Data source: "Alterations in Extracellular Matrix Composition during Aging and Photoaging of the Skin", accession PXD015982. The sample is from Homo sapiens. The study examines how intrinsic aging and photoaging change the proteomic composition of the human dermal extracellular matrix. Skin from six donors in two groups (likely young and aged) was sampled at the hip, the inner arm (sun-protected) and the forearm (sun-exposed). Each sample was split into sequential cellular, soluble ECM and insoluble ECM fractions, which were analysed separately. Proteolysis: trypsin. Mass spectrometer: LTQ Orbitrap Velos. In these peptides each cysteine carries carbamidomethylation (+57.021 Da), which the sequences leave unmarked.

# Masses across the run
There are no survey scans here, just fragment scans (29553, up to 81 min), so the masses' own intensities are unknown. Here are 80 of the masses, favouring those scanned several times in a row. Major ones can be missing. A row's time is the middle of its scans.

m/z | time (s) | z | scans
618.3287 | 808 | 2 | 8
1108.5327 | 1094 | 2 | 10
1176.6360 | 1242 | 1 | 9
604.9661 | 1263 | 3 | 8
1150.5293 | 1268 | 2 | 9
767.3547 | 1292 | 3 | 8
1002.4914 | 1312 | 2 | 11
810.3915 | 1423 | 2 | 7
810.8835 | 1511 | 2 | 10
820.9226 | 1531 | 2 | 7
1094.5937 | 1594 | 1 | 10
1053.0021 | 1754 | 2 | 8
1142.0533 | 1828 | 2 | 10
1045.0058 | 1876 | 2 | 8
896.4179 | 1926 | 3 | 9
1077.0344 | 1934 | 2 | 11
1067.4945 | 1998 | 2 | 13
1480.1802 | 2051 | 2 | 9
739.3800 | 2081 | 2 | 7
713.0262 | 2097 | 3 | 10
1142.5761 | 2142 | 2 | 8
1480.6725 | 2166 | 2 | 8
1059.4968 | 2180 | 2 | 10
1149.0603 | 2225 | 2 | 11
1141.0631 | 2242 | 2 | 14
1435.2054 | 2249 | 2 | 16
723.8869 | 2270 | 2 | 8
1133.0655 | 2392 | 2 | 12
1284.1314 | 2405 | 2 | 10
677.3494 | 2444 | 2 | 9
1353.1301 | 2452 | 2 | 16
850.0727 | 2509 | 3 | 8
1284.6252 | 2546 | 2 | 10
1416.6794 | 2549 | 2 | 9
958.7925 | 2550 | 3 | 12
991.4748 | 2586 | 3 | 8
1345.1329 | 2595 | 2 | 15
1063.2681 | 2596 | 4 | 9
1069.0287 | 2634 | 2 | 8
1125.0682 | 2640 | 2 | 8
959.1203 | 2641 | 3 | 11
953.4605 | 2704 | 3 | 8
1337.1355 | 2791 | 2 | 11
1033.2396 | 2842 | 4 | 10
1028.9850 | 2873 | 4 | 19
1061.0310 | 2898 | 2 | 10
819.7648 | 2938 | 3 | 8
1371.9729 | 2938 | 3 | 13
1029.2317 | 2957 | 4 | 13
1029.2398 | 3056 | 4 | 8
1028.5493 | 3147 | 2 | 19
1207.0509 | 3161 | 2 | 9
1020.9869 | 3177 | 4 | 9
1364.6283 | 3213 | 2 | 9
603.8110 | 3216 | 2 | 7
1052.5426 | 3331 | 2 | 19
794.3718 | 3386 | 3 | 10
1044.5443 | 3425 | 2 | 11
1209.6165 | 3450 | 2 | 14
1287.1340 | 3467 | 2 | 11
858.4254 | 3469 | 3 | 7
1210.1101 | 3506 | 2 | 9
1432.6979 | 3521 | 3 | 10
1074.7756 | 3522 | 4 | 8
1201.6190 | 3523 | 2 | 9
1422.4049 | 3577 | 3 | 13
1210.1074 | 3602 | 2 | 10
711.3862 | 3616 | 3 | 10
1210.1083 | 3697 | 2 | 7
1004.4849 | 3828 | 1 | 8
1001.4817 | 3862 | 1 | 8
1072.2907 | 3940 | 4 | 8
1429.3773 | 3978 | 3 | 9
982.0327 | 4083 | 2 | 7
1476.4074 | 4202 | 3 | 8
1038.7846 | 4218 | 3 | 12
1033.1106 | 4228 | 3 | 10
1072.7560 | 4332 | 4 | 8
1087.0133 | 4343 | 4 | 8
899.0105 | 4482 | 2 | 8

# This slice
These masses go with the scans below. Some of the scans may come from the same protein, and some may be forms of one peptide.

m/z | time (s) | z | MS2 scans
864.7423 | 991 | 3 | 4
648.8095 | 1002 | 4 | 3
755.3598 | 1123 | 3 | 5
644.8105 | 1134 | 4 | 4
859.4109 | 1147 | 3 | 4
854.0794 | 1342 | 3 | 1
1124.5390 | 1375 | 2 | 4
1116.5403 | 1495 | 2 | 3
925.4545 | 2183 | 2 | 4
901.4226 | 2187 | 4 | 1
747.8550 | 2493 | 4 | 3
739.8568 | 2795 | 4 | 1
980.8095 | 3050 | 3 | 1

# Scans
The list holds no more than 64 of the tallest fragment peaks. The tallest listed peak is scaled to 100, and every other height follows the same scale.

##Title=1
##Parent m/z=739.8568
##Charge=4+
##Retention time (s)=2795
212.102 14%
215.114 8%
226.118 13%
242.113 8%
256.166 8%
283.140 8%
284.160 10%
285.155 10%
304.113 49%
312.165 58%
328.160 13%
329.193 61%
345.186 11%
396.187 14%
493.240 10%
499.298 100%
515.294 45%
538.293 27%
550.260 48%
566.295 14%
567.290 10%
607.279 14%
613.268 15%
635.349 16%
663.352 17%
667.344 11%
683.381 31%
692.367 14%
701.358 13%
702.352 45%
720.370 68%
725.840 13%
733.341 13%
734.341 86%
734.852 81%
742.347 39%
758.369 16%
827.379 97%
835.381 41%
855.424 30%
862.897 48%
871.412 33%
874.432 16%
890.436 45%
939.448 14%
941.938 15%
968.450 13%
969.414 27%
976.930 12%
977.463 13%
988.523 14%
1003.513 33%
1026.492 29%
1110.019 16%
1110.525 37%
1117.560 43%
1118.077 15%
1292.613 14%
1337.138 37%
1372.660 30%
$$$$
What each peak is:
y3 +PGR: 329.193
y5 +GL: 499.298
y7 +SD: 701.358
y8 +G: 758.369
y9 +P: 855.424
y11 +GN: 1026.492
y15++: 734.341
y17++ +GE: 827.379
y18++ +A: 862.897
y20++ +GT: 941.938
y21++ +A: 977.463
b6: 550.260
b7 +G: 607.279
b8 +L: 720.370
b10 +P(ox)G: 890.436
b11 +L: 1003.513
y2-NH3: 215.114
y3-NH3: 312.165
y15-NH3++: 725.840
y21-H2O++: 968.450
y24-H2O++: 1110.019
y24-NH3++: 1110.525
b8-H2O: 702.352
a8: 692.367
int NP: 212.102
int PQ: 226.118
int PGS: 242.113
int GPQ: 283.140
int GLP(ox): 284.160
int P(ox)GPQ: 396.187
int PP(ox)GPQ: 493.240
int P(ox)GPQGL: 566.295
int P(ox)GRDGN: 613.268
Possible peptides:
1. GPP(ox)GPQGLP(ox)GLAGTAGEP(ox)GRDGNPGSDGLPGR: 0.30
From: Collagen alpha-1(III) chain (COL3A1, P02461), if the peptide is right

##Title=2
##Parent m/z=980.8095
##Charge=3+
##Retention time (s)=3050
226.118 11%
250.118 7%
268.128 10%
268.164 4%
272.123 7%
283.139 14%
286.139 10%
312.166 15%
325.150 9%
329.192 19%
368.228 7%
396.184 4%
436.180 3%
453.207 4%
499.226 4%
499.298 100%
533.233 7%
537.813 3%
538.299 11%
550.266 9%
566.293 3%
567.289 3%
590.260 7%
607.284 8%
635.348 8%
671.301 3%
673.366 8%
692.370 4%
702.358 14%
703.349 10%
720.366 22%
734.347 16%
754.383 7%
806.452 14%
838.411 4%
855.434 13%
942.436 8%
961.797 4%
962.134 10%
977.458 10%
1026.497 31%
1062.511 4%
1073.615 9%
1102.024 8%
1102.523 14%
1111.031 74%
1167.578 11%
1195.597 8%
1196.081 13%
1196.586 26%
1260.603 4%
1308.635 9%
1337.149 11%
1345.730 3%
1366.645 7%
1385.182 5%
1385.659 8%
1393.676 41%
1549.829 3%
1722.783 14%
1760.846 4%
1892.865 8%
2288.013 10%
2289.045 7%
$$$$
What each peak is:
y3 +PGR: 329.192
y5 +GL: 499.298
y9: 855.434
y11 +GN: 1026.497
y15++: 734.347
y21++: 977.458
y23++ +GL: 1062.511
y24++ +P: 1111.031
y25++ +L: 1167.578
y26++ +G: 1196.081
y28++ +PQ: 1308.635
y29++ +G: 1337.149
y30++ +P(ox): 1393.676
y31+++ +P: 961.797
b3 +GPP(ox): 268.128
b4 +G: 325.150
b6 +PQ: 550.266
b7 +G: 607.284
b8 +L: 720.366
y3-NH3: 312.166
y9-NH3: 838.411
y24-H2O++: 1102.024
y24-NH3++: 1102.523
b3-H2O: 250.118
b6-NH3: 533.233
b7-NH3: 590.260
b8-H2O: 702.358
b8-NH3: 703.349
a8: 692.370
int PQ: 226.118
int GLP: 268.164
int GPQ: 283.139
int DGL: 286.139
int P(ox)GPQ: 396.184
int P(ox)GPQG: 453.207
int P(ox)GRDG: 499.226
int P(ox)GPQGL: 566.293
y31+++ iso1: 962.134
y26++ iso1: 1196.586
Possible peptides:
1. GPP(ox)GPQGLPGLAGTAGEP(ox)GRDGNPGSDGLPGR: 0.40
From: Collagen alpha-1(III) chain (COL3A1, P02461), if the peptide is right

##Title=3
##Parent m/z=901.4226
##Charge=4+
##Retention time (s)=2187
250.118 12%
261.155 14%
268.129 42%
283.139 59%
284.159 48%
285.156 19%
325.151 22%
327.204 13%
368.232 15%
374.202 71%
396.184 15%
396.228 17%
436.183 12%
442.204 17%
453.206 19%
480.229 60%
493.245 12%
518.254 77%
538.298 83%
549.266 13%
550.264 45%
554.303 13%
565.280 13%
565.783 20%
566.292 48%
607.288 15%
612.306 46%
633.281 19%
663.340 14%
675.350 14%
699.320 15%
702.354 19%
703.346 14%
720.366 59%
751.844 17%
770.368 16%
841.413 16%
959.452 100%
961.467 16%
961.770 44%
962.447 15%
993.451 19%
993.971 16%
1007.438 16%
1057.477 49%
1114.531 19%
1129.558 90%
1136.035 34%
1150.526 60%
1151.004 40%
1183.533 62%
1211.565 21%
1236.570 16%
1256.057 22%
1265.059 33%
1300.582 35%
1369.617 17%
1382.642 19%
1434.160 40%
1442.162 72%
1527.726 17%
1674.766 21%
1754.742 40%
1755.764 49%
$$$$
What each peak is:
y3 +GGK: 261.155
y4 +P(ox): 374.202
y6 +GS: 518.254
y7 +D: 633.281
y10 +P(ox)GR: 959.452
y10++: 480.229
y12 +GL: 1129.558
y12++: 565.280
y22++: 1057.477
y24++ +GE: 1150.526
y26++ +TA: 1236.570
y27++ +G: 1265.059
y28++ +A: 1300.582
y31++ +P(ox)GL: 1442.162
y31+++: 961.770
b3 +GPP(ox): 268.129
b4 +G: 325.151
b6 +PQ: 550.264
b7 +G: 607.288
b8 +L: 720.366
y27-H2O++: 1256.057
b3-H2O: 250.118
b8-H2O: 702.354
b8-NH3: 703.346
b13-NH3: 1114.531
int GPQ: 283.139
int GLP(ox): 284.159
int P(ox)GPQ: 396.184
int P(ox)GRD: 442.204
int P(ox)GPQG: 453.206
int P(ox)GPQGL: 566.292
Possible peptides:
1. GPP(ox)GPQGLP(ox)GLAGTAGEP(ox)GRDGNP(ox)GSDGLP(ox)GRDGSP(ox)GGK: 0.35
From: Collagen alpha-1(III) chain (COL3A1, P02461), if the peptide is right

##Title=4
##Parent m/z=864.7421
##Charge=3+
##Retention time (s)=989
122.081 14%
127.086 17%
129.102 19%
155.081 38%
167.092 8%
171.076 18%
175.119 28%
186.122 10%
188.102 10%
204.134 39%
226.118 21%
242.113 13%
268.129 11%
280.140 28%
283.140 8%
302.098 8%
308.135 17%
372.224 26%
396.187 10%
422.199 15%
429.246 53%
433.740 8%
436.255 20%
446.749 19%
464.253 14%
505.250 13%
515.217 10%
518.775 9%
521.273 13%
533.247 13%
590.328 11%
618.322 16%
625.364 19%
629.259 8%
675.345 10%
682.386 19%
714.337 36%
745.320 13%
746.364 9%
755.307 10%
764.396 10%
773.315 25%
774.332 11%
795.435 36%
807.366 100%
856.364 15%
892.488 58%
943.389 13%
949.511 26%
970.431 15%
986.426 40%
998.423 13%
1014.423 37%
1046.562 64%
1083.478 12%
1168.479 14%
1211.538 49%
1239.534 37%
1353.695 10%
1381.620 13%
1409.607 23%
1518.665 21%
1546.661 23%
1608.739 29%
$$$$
What each peak is:
y2 +GK: 204.134
y4 +PA: 372.224
y5 +G: 429.246
y7 +PV: 625.364
y8 +G: 682.386
y9 +P(ox): 795.435
y10 +P: 892.488
y10++: 446.749
y11 +G: 949.511
y12 +P: 1046.562
y15 +P(ox)GH: 1353.695
b5: 515.217
b6 +N: 629.259
b8 +GS: 773.315
b10 +P(ox)G: 943.389
b11 +A: 1014.423
b14 +PGA: 1239.534
b16 +P(ox)G: 1409.607
b17 +H: 1546.661
y1-H2O: 129.102
y2-H2O: 186.122
b8-H2O: 755.307
a8: 745.320
a11: 986.426
a14: 1211.538
a17: 1518.665
int PG-CO: 127.086
int PG: 155.081
int P(ox)G: 171.076
int GAP: 226.118
int P(ox)GA: 242.113
int GPP(ox): 268.129
int GAPG: 283.140
int P(ox)GH: 308.135
int P(ox)GAPG: 396.187
int PP(ox)GPV: 464.253
int PP(ox)GPVG: 521.273
int PGAP(ox)GH: 533.247
Possible peptides:
1. GDRGENGSP(ox)GAPGAP(ox)GHPGPP(ox)GPVGPAGK: 0.70
From: Collagen alpha-1(III) chain (COL3A1, P02461), if the peptide is right

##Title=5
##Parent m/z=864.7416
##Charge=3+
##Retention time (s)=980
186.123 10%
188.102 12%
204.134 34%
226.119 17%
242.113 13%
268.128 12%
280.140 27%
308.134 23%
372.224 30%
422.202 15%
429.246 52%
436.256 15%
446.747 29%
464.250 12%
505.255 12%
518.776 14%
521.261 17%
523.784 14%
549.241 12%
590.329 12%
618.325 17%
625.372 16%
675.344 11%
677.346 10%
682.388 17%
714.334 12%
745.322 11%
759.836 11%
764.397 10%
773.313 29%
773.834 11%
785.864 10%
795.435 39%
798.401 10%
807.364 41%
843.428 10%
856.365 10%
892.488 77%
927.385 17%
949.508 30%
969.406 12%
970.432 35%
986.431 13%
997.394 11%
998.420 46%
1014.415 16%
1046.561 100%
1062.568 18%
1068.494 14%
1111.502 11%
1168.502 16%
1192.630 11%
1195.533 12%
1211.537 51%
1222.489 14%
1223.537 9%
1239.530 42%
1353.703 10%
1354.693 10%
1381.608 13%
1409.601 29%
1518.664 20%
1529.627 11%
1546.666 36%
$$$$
What each peak is:
y2 +GK: 204.134
y4 +PA: 372.224
y5 +G: 429.246
y7 +PV: 625.372
y8 +G: 682.388
y9 +P(ox): 795.435
y10 +P: 892.488
y10++: 446.747
y11 +G: 949.508
y12 +P: 1046.561
y12++: 523.784
y15 +P(ox)GH: 1353.703
y15++: 677.346
b8: 773.313
b10 +PG: 927.385
b11 +A: 998.420
b13 +P(ox)G: 1168.502
b14 +A: 1239.530
b16 +P(ox)G: 1409.601
b17 +H: 1546.666
b17++: 773.834
y2-H2O: 186.123
b17-NH3: 1529.627
a8: 745.322
a11: 970.432
a14: 1211.537
a16: 1381.608
a17: 1518.664
int PGA: 226.119
int GSP: 242.113
int GPP(ox): 268.128
int P(ox)GH: 308.134
int PGPP(ox)G: 422.202
int PP(ox)GPV: 464.250
int P(ox)GAP(ox)GH: 549.241
Possible peptides:
1. GDRGENGSPGAP(ox)GAP(ox)GHPGPP(ox)GPVGPAGK: 0.55
2. GDRGENGSP(ox)GAPGAP(ox)GHPGPP(ox)GPVGPAGK: 0.15
The fragments leave the site open.
From: Collagen alpha-1(III) chain (COL3A1, P02461), if the peptide is right

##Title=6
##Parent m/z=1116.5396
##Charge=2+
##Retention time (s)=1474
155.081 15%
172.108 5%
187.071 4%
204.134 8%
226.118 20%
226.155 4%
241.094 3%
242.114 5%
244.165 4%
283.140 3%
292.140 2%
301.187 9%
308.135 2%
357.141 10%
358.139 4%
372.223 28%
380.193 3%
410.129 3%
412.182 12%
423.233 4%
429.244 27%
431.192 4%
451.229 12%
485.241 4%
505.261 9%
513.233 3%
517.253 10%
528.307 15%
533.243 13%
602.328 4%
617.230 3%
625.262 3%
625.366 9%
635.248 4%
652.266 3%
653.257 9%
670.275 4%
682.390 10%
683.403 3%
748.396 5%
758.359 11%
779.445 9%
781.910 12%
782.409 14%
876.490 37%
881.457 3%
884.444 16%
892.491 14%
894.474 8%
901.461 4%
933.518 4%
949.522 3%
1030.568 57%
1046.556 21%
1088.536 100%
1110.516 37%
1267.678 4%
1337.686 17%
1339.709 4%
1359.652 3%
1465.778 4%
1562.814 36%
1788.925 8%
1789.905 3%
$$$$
What each peak is:
y2 +GK: 204.134
y4 +PA: 372.223
y5 +G: 429.244
y6 +V: 528.307
y7 +P: 625.366
y8 +G: 682.390
y9 +P: 779.445
y10 +P: 876.490
y11 +G: 933.518
y12 +P: 1030.568
y15 +P(ox)GH: 1337.686
y17 +GA: 1465.778
y18 +P: 1562.814
y18++: 781.910
y21++ +PGA: 894.474
b2 +GE: 187.071
b4 +NG: 358.139
b8: 670.275
b8-H2O: 652.266
b8-NH3: 653.257
int PG: 155.081
int PGA: 226.118
int GSP: 242.114
int GAPG: 283.140
int GHP: 292.140
int P(ox)GH: 308.135
int PGAPG: 380.193
int PGAPGA: 451.229
int PGAP(ox)GH: 533.243
y18++ iso1: 782.409
Possible peptides:
1. GENGSPGAPGAP(ox)GHPGPPGPVGPAGK: 0.70
From: Collagen alpha-1(III) chain (COL3A1, P02461), if the peptide is right

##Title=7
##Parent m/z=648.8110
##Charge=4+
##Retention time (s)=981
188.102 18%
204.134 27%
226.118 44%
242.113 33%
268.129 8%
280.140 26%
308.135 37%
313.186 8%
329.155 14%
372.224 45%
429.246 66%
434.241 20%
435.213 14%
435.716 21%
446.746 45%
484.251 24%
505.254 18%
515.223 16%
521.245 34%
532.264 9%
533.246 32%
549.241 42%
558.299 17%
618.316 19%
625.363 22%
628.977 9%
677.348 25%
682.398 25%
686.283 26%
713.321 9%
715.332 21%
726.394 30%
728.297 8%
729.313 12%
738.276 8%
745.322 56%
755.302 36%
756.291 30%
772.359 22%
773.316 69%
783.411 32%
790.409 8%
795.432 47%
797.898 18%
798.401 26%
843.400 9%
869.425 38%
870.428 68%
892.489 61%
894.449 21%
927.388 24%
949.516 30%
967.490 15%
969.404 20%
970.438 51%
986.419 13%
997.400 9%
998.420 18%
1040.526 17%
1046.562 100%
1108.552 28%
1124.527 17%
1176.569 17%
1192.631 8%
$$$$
What each peak is:
y2 +GK: 204.134
y4 +PA: 372.224
y5 +G: 429.246
y7 +PV: 625.363
y7++: 313.186
y9 +P(ox)G: 795.432
y10 +P: 892.489
y10++: 446.746
y11 +G: 949.516
y12 +P: 1046.562
y15++ +P(ox)GH: 677.348
y18++ +P(ox)GA: 797.898
y18+++: 532.264
b3 +GDR: 329.155
b5 +GE: 515.223
b7 +NG: 686.283
b8 +S: 773.316
b10 +PG: 927.388
b11 +A: 998.420
b8-H2O: 755.302
b8-NH3: 756.291
a8: 745.322
a11: 970.438
int PGA: 226.118
int GSP: 242.113
int GPP(ox): 268.129
int P(ox)GH: 308.135
int P(ox)GAP(ox)GH: 549.241
y18++ iso1: 798.401
Possible peptides:
1. GDRGENGSPGAP(ox)GAP(ox)GHPGPP(ox)GPVGPAGK: 0.70
From: Collagen alpha-1(III) chain (COL3A1, P02461), if the peptide is right

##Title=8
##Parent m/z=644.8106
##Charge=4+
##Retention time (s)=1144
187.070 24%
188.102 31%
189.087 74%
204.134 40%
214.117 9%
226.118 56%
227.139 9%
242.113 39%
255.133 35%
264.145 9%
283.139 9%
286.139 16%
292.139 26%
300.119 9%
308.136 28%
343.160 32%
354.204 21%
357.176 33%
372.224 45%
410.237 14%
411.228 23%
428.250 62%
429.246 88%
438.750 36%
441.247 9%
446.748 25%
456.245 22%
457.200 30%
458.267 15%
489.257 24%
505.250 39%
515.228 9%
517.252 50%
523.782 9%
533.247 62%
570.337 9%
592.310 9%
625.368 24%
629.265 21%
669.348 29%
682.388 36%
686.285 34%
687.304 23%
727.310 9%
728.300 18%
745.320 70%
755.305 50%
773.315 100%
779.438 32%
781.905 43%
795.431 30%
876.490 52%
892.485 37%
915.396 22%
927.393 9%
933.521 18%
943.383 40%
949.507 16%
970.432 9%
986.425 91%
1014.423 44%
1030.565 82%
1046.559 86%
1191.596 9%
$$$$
What each peak is:
y2 +GK: 204.134
y4 +PA: 372.224
y5 +G: 429.246
y7 +PV: 625.368
y8 +G: 682.388
y9 +P(ox): 795.431
y10 +P: 892.485
y10++: 446.748
y11 +G: 949.507
y12 +P: 1046.559
y12++: 523.782
y13++ +H: 592.310
y15++ +PG: 669.348
y17+++ +GA: 489.257
y18++ +P: 781.905
b6: 629.265
b7 +G: 686.285
b8 +S: 773.315
b10 +P(ox)G: 943.383
b11 +A: 1014.423
b8-H2O: 755.305
a8: 745.320
a10: 915.396
a11: 986.425
int GAP: 226.118
int P(ox)GA: 242.113
int GAPG: 283.139
int PGH: 292.139
int PGAPGH: 517.252
Possible peptides:
1. GDRGENGSP(ox)GAPGAPGHPGPP(ox)GPVGPAGK: 0.40
2. GDRGENGSP(ox)GAPGAPGHP(ox)GPPGPVGPAGK: 0.25
The fragments leave the site open.
From: Collagen alpha-1(III) chain (COL3A1, P02461), if the peptide is right

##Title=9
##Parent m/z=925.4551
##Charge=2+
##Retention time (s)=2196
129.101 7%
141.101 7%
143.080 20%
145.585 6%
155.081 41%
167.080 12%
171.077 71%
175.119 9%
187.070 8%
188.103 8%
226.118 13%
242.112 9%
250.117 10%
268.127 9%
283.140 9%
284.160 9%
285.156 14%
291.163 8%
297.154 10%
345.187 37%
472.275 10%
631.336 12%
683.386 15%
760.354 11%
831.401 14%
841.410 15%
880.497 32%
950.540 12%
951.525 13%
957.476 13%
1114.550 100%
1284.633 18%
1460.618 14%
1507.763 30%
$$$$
What each peak is:
y1 +R: 175.119
y3 +P(ox)G: 345.187
y8: 760.354
y9 +A: 831.401
y12 +P(ox)GL: 1114.550
y14 +GL: 1284.633
b2 +GP: 155.081
b3 +P(ox): 268.127
y16-H2O: 1507.763
b3-H2O: 250.117
int P(ox)G-CO: 143.080
int P(ox)G: 171.077
int GE: 187.070
int P(ox)Q: 242.112
int GLP(ox): 284.160
Possible peptides:
1. GPP(ox)GP(ox)QGLP(ox)GLAGTAGEP(ox)GR: 0.30
2. GP(ox)P(ox)GPQGLP(ox)GLAGTAGEP(ox)GR: 0.05
The fragments leave the site open.
From: Collagen alpha-1(III) chain (COL3A1, P02461), if the peptide is right

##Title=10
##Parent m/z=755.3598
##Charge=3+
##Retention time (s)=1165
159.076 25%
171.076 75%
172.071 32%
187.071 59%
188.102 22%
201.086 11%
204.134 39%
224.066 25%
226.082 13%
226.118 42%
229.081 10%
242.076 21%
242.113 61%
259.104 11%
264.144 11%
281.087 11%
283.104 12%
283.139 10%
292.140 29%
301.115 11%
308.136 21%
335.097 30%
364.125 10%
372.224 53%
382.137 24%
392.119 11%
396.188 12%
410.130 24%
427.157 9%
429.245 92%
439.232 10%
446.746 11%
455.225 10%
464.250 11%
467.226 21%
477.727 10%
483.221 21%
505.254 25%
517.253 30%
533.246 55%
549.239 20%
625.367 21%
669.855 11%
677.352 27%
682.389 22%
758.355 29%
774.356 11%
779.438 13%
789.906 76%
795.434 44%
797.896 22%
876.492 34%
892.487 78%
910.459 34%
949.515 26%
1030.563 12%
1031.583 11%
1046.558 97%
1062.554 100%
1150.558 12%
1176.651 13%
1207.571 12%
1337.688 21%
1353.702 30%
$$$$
What each peak is:
y2 +GK: 204.134
y4 +PA: 372.224
y5 +G: 429.245
y7 +PV: 625.367
y8 +G: 682.389
y9 +P(ox): 795.434
y10 +P: 892.487
y10++: 446.746
y11 +G: 949.515
y12 +P(ox): 1062.554
y15 +PGH: 1353.702
y15++: 677.352
y18++ +PGA: 789.906
y21++ +P(ox)GA: 910.459
b2 +GE: 187.071
b3 +N: 301.115
b3-H2O: 283.104
b5-H2O: 427.157
a2: 159.076
int P(ox)G: 171.076
int NG: 172.071
int SP(ox): 201.086
int GAP: 226.118
int P(ox)GA: 242.113
int NGS: 259.104
int GAPG: 283.139
int PGH: 292.140
int GHP(ox): 308.136
int P(ox)GAPG: 396.188
int PP(ox)GPV: 464.250
int P(ox)GAPGA: 467.226
int PGAPGH: 517.253
Possible peptides:
1. GENGSP(ox)GAPGAPGHP(ox)GPP(ox)GPVGPAGK: 0.30
2. GENGSP(ox)GAPGAP(ox)GHPGPP(ox)GPVGPAGK: 0.30
The fragments leave the site open.
From: Collagen alpha-1(III) chain (COL3A1, P02461), if the peptide is right

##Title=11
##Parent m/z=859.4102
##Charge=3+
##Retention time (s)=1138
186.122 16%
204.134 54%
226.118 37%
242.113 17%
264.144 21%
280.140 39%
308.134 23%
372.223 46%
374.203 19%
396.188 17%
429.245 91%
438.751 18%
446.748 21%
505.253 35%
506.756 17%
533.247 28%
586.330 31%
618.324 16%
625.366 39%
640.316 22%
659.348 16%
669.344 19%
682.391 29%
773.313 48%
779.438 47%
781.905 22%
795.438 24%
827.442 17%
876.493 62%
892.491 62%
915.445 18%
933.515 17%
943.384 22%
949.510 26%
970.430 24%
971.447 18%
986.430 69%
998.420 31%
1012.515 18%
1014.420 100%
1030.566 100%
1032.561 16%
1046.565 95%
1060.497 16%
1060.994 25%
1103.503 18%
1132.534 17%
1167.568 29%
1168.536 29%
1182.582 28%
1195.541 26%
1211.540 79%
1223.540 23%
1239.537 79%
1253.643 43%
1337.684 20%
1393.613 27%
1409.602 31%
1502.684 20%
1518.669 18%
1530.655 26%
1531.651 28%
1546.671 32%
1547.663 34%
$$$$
What each peak is:
y2 +GK: 204.134
y4 +PA: 372.223
y5 +G: 429.245
y7 +PV: 625.366
y8 +G: 682.391
y9 +P: 779.438
y10 +P: 876.493
y10++: 438.751
y11 +G: 933.515
y12 +P: 1030.566
y15 +P(ox)GH: 1337.684
y15++: 669.344
y18++ +PGA: 781.905
b8: 773.313
b10 +P(ox)G: 943.384
b11 +A: 1014.420
b14 +PGA: 1239.537
b16 +P(ox)G: 1409.602
b17 +H: 1546.671
y2-H2O: 186.122
a11: 986.430
a14: 1211.540
a17: 1518.669
int GAP: 226.118
int P(ox)GA: 242.113
int P(ox)GH: 308.134
int P(ox)GAPG: 396.188
int PGAP(ox)GH: 533.247
b17 iso1: 1547.663
Possible peptides:
1. GDRGENGSP(ox)GAPGAP(ox)GHPGPPGPVGPAGK: 0.25
2. GDRGENGSP(ox)GAPGAPGHP(ox)GPPGPVGPAGK: 0.10
The fragments leave the site open.
From: Collagen alpha-1(III) chain (COL3A1, P02461), if the peptide is right

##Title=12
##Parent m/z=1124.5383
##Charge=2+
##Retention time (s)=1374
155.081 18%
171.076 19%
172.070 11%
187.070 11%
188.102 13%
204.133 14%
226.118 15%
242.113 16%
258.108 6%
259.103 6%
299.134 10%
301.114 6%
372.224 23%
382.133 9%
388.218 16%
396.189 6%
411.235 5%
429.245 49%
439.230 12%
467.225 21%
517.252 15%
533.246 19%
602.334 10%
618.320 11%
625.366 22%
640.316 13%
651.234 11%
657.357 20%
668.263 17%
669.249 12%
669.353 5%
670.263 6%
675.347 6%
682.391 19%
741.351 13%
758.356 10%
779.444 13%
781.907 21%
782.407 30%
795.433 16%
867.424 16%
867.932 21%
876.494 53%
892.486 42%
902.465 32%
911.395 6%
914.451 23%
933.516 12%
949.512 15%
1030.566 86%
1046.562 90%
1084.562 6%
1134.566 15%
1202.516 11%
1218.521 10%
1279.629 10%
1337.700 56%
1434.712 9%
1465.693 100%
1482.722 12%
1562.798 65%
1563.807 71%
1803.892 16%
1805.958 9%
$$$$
What each peak is:
y2 +GK: 204.133
y4 +PA: 372.224
y5 +G: 429.245
y7 +PV: 625.366
y8 +G: 682.391
y9 +P(ox): 795.433
y10 +P: 892.486
y11 +G: 949.512
y12 +P: 1046.562
y15 +PGH: 1337.700
y15++: 669.353
y18 +PGA: 1562.798
y18++: 781.907
y21 +P(ox)GA: 1803.892
y21++: 902.465
b2 +GE: 187.070
b3 +N: 301.114
b11: 911.395
b14 +PGH: 1202.516
b8-H2O: 668.263
b8-NH3: 669.249
int PG: 155.081
int P(ox)G: 171.076
int NG: 172.070
int GAP: 226.118
int P(ox)GA: 242.113
int GSP(ox): 258.108
int NGS: 259.103
int P(ox)GAPG: 396.189
int P(ox)GAPGA: 467.225
int PGAPGH: 517.252
y18++ iso1: 782.407
y18 iso1: 1563.807
Possible peptides:
1. GENGSP(ox)GAPGAPGHPGPP(ox)GPVGPAGK: 0.30
2. GENGSP(ox)GAPGAPGHP(ox)GPPGPVGPAGK: 0.30
3. GENGSP(ox)GAPGAP(ox)GHPGPPGPVGPAGK: 0.10
The fragments leave the site open.
From: Collagen alpha-1(III) chain (COL3A1, P02461), if the peptide is right

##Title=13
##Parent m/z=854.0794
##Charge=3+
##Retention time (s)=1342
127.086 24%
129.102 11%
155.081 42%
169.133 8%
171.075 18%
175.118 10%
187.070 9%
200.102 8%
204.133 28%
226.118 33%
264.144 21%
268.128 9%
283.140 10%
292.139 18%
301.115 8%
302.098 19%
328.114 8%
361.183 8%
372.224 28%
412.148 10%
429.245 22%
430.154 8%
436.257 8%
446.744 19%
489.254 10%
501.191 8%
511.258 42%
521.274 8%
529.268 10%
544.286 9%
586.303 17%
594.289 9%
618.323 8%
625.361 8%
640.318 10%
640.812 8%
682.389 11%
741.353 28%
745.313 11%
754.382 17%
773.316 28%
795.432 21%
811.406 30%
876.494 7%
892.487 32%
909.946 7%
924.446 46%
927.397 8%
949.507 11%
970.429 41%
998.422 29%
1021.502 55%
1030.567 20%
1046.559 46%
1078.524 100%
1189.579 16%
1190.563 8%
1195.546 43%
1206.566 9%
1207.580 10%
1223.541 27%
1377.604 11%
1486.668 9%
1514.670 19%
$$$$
What each peak is:
y2 +GK: 204.133
y4 +PA: 372.224
y5 +G: 429.245
y7 +PV: 625.361
y8 +G: 682.389
y9 +P(ox): 795.432
y10 +P: 892.487
y10++: 446.744
y11 +G: 949.507
y12 +P: 1046.559
b8: 773.316
b10 +PG: 927.397
b11 +A: 998.422
b14 +PGA: 1223.541
b16 +PG: 1377.604
b17 +H: 1514.670
b28++: 1207.580
y1-H2O: 129.102
a11: 970.429
a14: 1195.546
a17: 1486.668
int PGA: 226.118
int GPP(ox): 268.128
int GAPG: 283.140
int PGH: 292.139
int GEN: 301.115
int PP(ox)GPVG: 521.274
Possible peptides:
1. GDRGENGSPGAPGAPGHPGPP(ox)GPVGPAGK: 0.75
From: Collagen alpha-1(III) chain (COL3A1, P02461), if the peptide is right

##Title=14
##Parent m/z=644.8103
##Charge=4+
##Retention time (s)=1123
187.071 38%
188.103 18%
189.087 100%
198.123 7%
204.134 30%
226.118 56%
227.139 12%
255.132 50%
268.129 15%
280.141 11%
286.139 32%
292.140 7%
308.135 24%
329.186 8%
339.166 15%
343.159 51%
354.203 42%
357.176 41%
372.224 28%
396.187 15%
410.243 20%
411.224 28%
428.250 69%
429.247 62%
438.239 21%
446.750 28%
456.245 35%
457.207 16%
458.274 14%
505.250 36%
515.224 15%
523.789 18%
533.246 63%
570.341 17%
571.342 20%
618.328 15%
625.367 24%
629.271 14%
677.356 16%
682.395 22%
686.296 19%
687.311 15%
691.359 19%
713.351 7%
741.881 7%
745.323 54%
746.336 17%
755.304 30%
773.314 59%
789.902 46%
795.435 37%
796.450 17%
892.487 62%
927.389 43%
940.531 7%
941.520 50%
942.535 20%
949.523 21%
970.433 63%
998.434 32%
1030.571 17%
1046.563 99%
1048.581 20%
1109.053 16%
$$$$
What each peak is:
y2 +GK: 204.134
y4 +PA: 372.224
y5 +G: 429.247
y7 +PV: 625.367
y8 +G: 682.395
y9 +P(ox): 795.435
y10 +P: 892.487
y10++: 446.750
y11 +G: 949.523
y12 +P: 1046.563
y12++: 523.789
y15++ +P(ox)GH: 677.356
y18++ +PGA: 789.902
b5: 515.224
b6 +N: 629.271
b7 +G: 686.296
b8 +S: 773.314
b10 +PG: 927.389
b11 +A: 998.434
y10-NH3++: 438.239
b8-H2O: 755.304
a8: 745.323
a11: 970.433
int PGA: 226.118
int GPP(ox): 268.129
int GHP: 292.140
int P(ox)GH: 308.135
int PGAP(ox): 339.166
int PGAP(ox)G: 396.187
int PGAP(ox)GH: 533.246
Possible peptides:
1. GDRGENGSPGAPGAP(ox)GHPGPP(ox)GPVGPAGK: 0.65
2. GDRGENGSPGAP(ox)GAPGHPGPP(ox)GPVGPAGK: 0.10
The fragments leave the site open.
From: Collagen alpha-1(III) chain (COL3A1, P02461), if the peptide is right

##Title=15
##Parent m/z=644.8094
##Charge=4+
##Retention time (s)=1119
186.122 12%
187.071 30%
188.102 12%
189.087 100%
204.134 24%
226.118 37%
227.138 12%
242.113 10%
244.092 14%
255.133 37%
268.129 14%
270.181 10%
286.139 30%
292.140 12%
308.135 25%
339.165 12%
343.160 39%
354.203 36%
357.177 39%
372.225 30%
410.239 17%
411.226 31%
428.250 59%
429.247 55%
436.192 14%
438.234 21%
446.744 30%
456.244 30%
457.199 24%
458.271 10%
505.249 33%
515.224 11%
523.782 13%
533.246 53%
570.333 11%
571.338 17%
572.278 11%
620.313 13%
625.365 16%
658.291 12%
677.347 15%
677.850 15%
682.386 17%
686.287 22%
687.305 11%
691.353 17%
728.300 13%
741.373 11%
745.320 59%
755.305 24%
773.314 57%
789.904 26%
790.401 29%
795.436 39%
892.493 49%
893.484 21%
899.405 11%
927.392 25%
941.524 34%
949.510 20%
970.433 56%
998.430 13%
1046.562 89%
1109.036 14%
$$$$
What each peak is:
y2 +GK: 204.134
y4 +PA: 372.225
y5 +G: 429.247
y7 +PV: 625.365
y8 +G: 682.386
y9 +P(ox): 795.436
y10 +P: 892.493
y10++: 446.744
y11 +G: 949.510
y12 +P: 1046.562
y12++: 523.782
y15++ +P(ox)GH: 677.347
y17++ +GA: 741.373
y18++ +P: 789.904
b5: 515.224
b7 +NG: 686.287
b8 +S: 773.314
b10 +PG: 927.392
b11 +A: 998.430
y2-H2O: 186.122
y10-NH3++: 438.234
b8-H2O: 755.305
a7: 658.291
a8: 745.320
a11: 970.433
int PGA: 226.118
int GSP: 242.113
int GPP(ox): 268.129
int GHP: 292.140
int P(ox)GH: 308.135
int PGAP(ox): 339.165
int PGAP(ox)GH: 533.246
y15++ iso1: 677.850
y18++ iso1: 790.401
Possible peptides:
1. GDRGENGSPGAPGAP(ox)GHPGPP(ox)GPVGPAGK: 0.70
From: Collagen alpha-1(III) chain (COL3A1, P02461), if the peptide is right

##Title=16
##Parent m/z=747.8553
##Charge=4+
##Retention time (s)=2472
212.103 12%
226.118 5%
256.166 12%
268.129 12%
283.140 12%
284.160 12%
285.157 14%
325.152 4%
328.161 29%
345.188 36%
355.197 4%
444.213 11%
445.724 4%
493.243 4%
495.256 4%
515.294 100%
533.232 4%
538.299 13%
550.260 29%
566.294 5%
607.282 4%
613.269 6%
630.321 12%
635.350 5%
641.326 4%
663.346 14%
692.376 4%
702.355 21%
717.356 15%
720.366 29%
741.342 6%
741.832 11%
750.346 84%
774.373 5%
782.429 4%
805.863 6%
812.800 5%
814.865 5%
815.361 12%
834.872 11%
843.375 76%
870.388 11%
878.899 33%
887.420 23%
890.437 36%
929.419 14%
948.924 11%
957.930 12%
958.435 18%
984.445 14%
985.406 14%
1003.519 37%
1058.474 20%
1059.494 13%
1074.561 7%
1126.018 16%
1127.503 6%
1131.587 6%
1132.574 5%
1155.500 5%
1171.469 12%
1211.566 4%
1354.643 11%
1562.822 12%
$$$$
What each peak is:
y3 +P(ox)GR: 345.188
y5 +GL: 515.294
y6 +D: 630.321
y7 +S: 717.356
y8 +G: 774.373
y9 +P(ox): 887.420
y9++: 444.213
y11 +GN: 1058.474
y15++: 750.346
y16++ +E: 814.865
y17++ +G: 843.375
y18++ +A: 878.899
y19++ +T: 929.419
y20++ +G: 957.930
b3 +GPP(ox): 268.129
b4 +G: 325.152
b6 +PQ: 550.260
b7 +G: 607.282
b8 +L: 720.366
b10 +P(ox)G: 890.437
b11 +L: 1003.519
b12 +A: 1074.561
b13 +G: 1131.587
y3-NH3: 328.161
y9-NH3: 870.388
y10-NH3: 984.445
y12-H2O: 1155.500
y15-H2O++: 741.342
y15-NH3++: 741.832
y16-H2O++: 805.863
y17-NH3++: 834.872
y20-H2O++: 948.924
y24-H2O++: 1126.018
y26-NH3++: 1211.566
b6-NH3: 533.232
b8-H2O: 702.355
a8: 692.376
int PQ: 226.118
int GPQ: 283.140
int GLP(ox): 284.160
int P(ox)GLA: 355.197
int PP(ox)GPQ: 493.243
int P(ox)GPQGL: 566.294
int P(ox)GRDGN: 613.269
y20++ iso1: 958.435
Possible peptides:
1. GPP(ox)GPQGLP(ox)GLAGTAGEP(ox)GRDGNP(ox)GSDGLP(ox)GR: 0.70
From: Collagen alpha-1(III) chain (COL3A1, P02461), if the peptide is right

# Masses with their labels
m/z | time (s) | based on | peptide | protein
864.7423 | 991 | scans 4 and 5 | GDRGENGSP(ox)GAPGAP(ox)GHPGPP(ox)GPVGPAGK (uncertain) | COL3A1, if the peptide is right
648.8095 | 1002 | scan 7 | GDRGENGSPGAP(ox)GAP(ox)GHPGPP(ox)GPVGPAGK (uncertain) | COL3A1, if the peptide is right
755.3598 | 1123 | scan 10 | GENGSP(ox)GAPGAPGHP(ox)GPP(ox)GPVGPAGK (only a guess) | COL3A1, if the peptide is right
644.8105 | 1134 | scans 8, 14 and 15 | GDRGENGSPGAPGAP(ox)GHPGPP(ox)GPVGPAGK (uncertain) | COL3A1, if the peptide is right
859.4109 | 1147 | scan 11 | GDRGENGSP(ox)GAPGAP(ox)GHPGPPGPVGPAGK (only a guess) | COL3A1, if the peptide is right
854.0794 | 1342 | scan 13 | GDRGENGSPGAPGAPGHPGPP(ox)GPVGPAGK (uncertain) | COL3A1, if the peptide is right
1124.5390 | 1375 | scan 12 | GENGSP(ox)GAPGAPGHPGPP(ox)GPVGPAGK (only a guess) | COL3A1, if the peptide is right
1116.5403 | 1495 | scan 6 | GENGSPGAPGAP(ox)GHPGPPGPVGPAGK (uncertain) | COL3A1, if the peptide is right
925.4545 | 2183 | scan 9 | GPP(ox)GP(ox)QGLP(ox)GLAGTAGEP(ox)GR (only a guess) | COL3A1, if the peptide is right
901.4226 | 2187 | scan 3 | GPP(ox)GPQGLP(ox)GLAGTAGEP(ox)GRDGNP(ox)GSDGLP(ox)GRDGSP(ox)GGK (only a guess) | COL3A1, if the peptide is right
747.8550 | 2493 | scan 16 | GPP(ox)GPQGLP(ox)GLAGTAGEP(ox)GRDGNP(ox)GSDGLP(ox)GR (uncertain) | COL3A1, if the peptide is right
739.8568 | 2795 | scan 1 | GPP(ox)GPQGLP(ox)GLAGTAGEP(ox)GRDGNPGSDGLPGR (only a guess) | COL3A1, if the peptide is right
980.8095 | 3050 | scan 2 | GPP(ox)GPQGLPGLAGTAGEP(ox)GRDGNPGSDGLPGR (only a guess) | COL3A1, if the peptide is right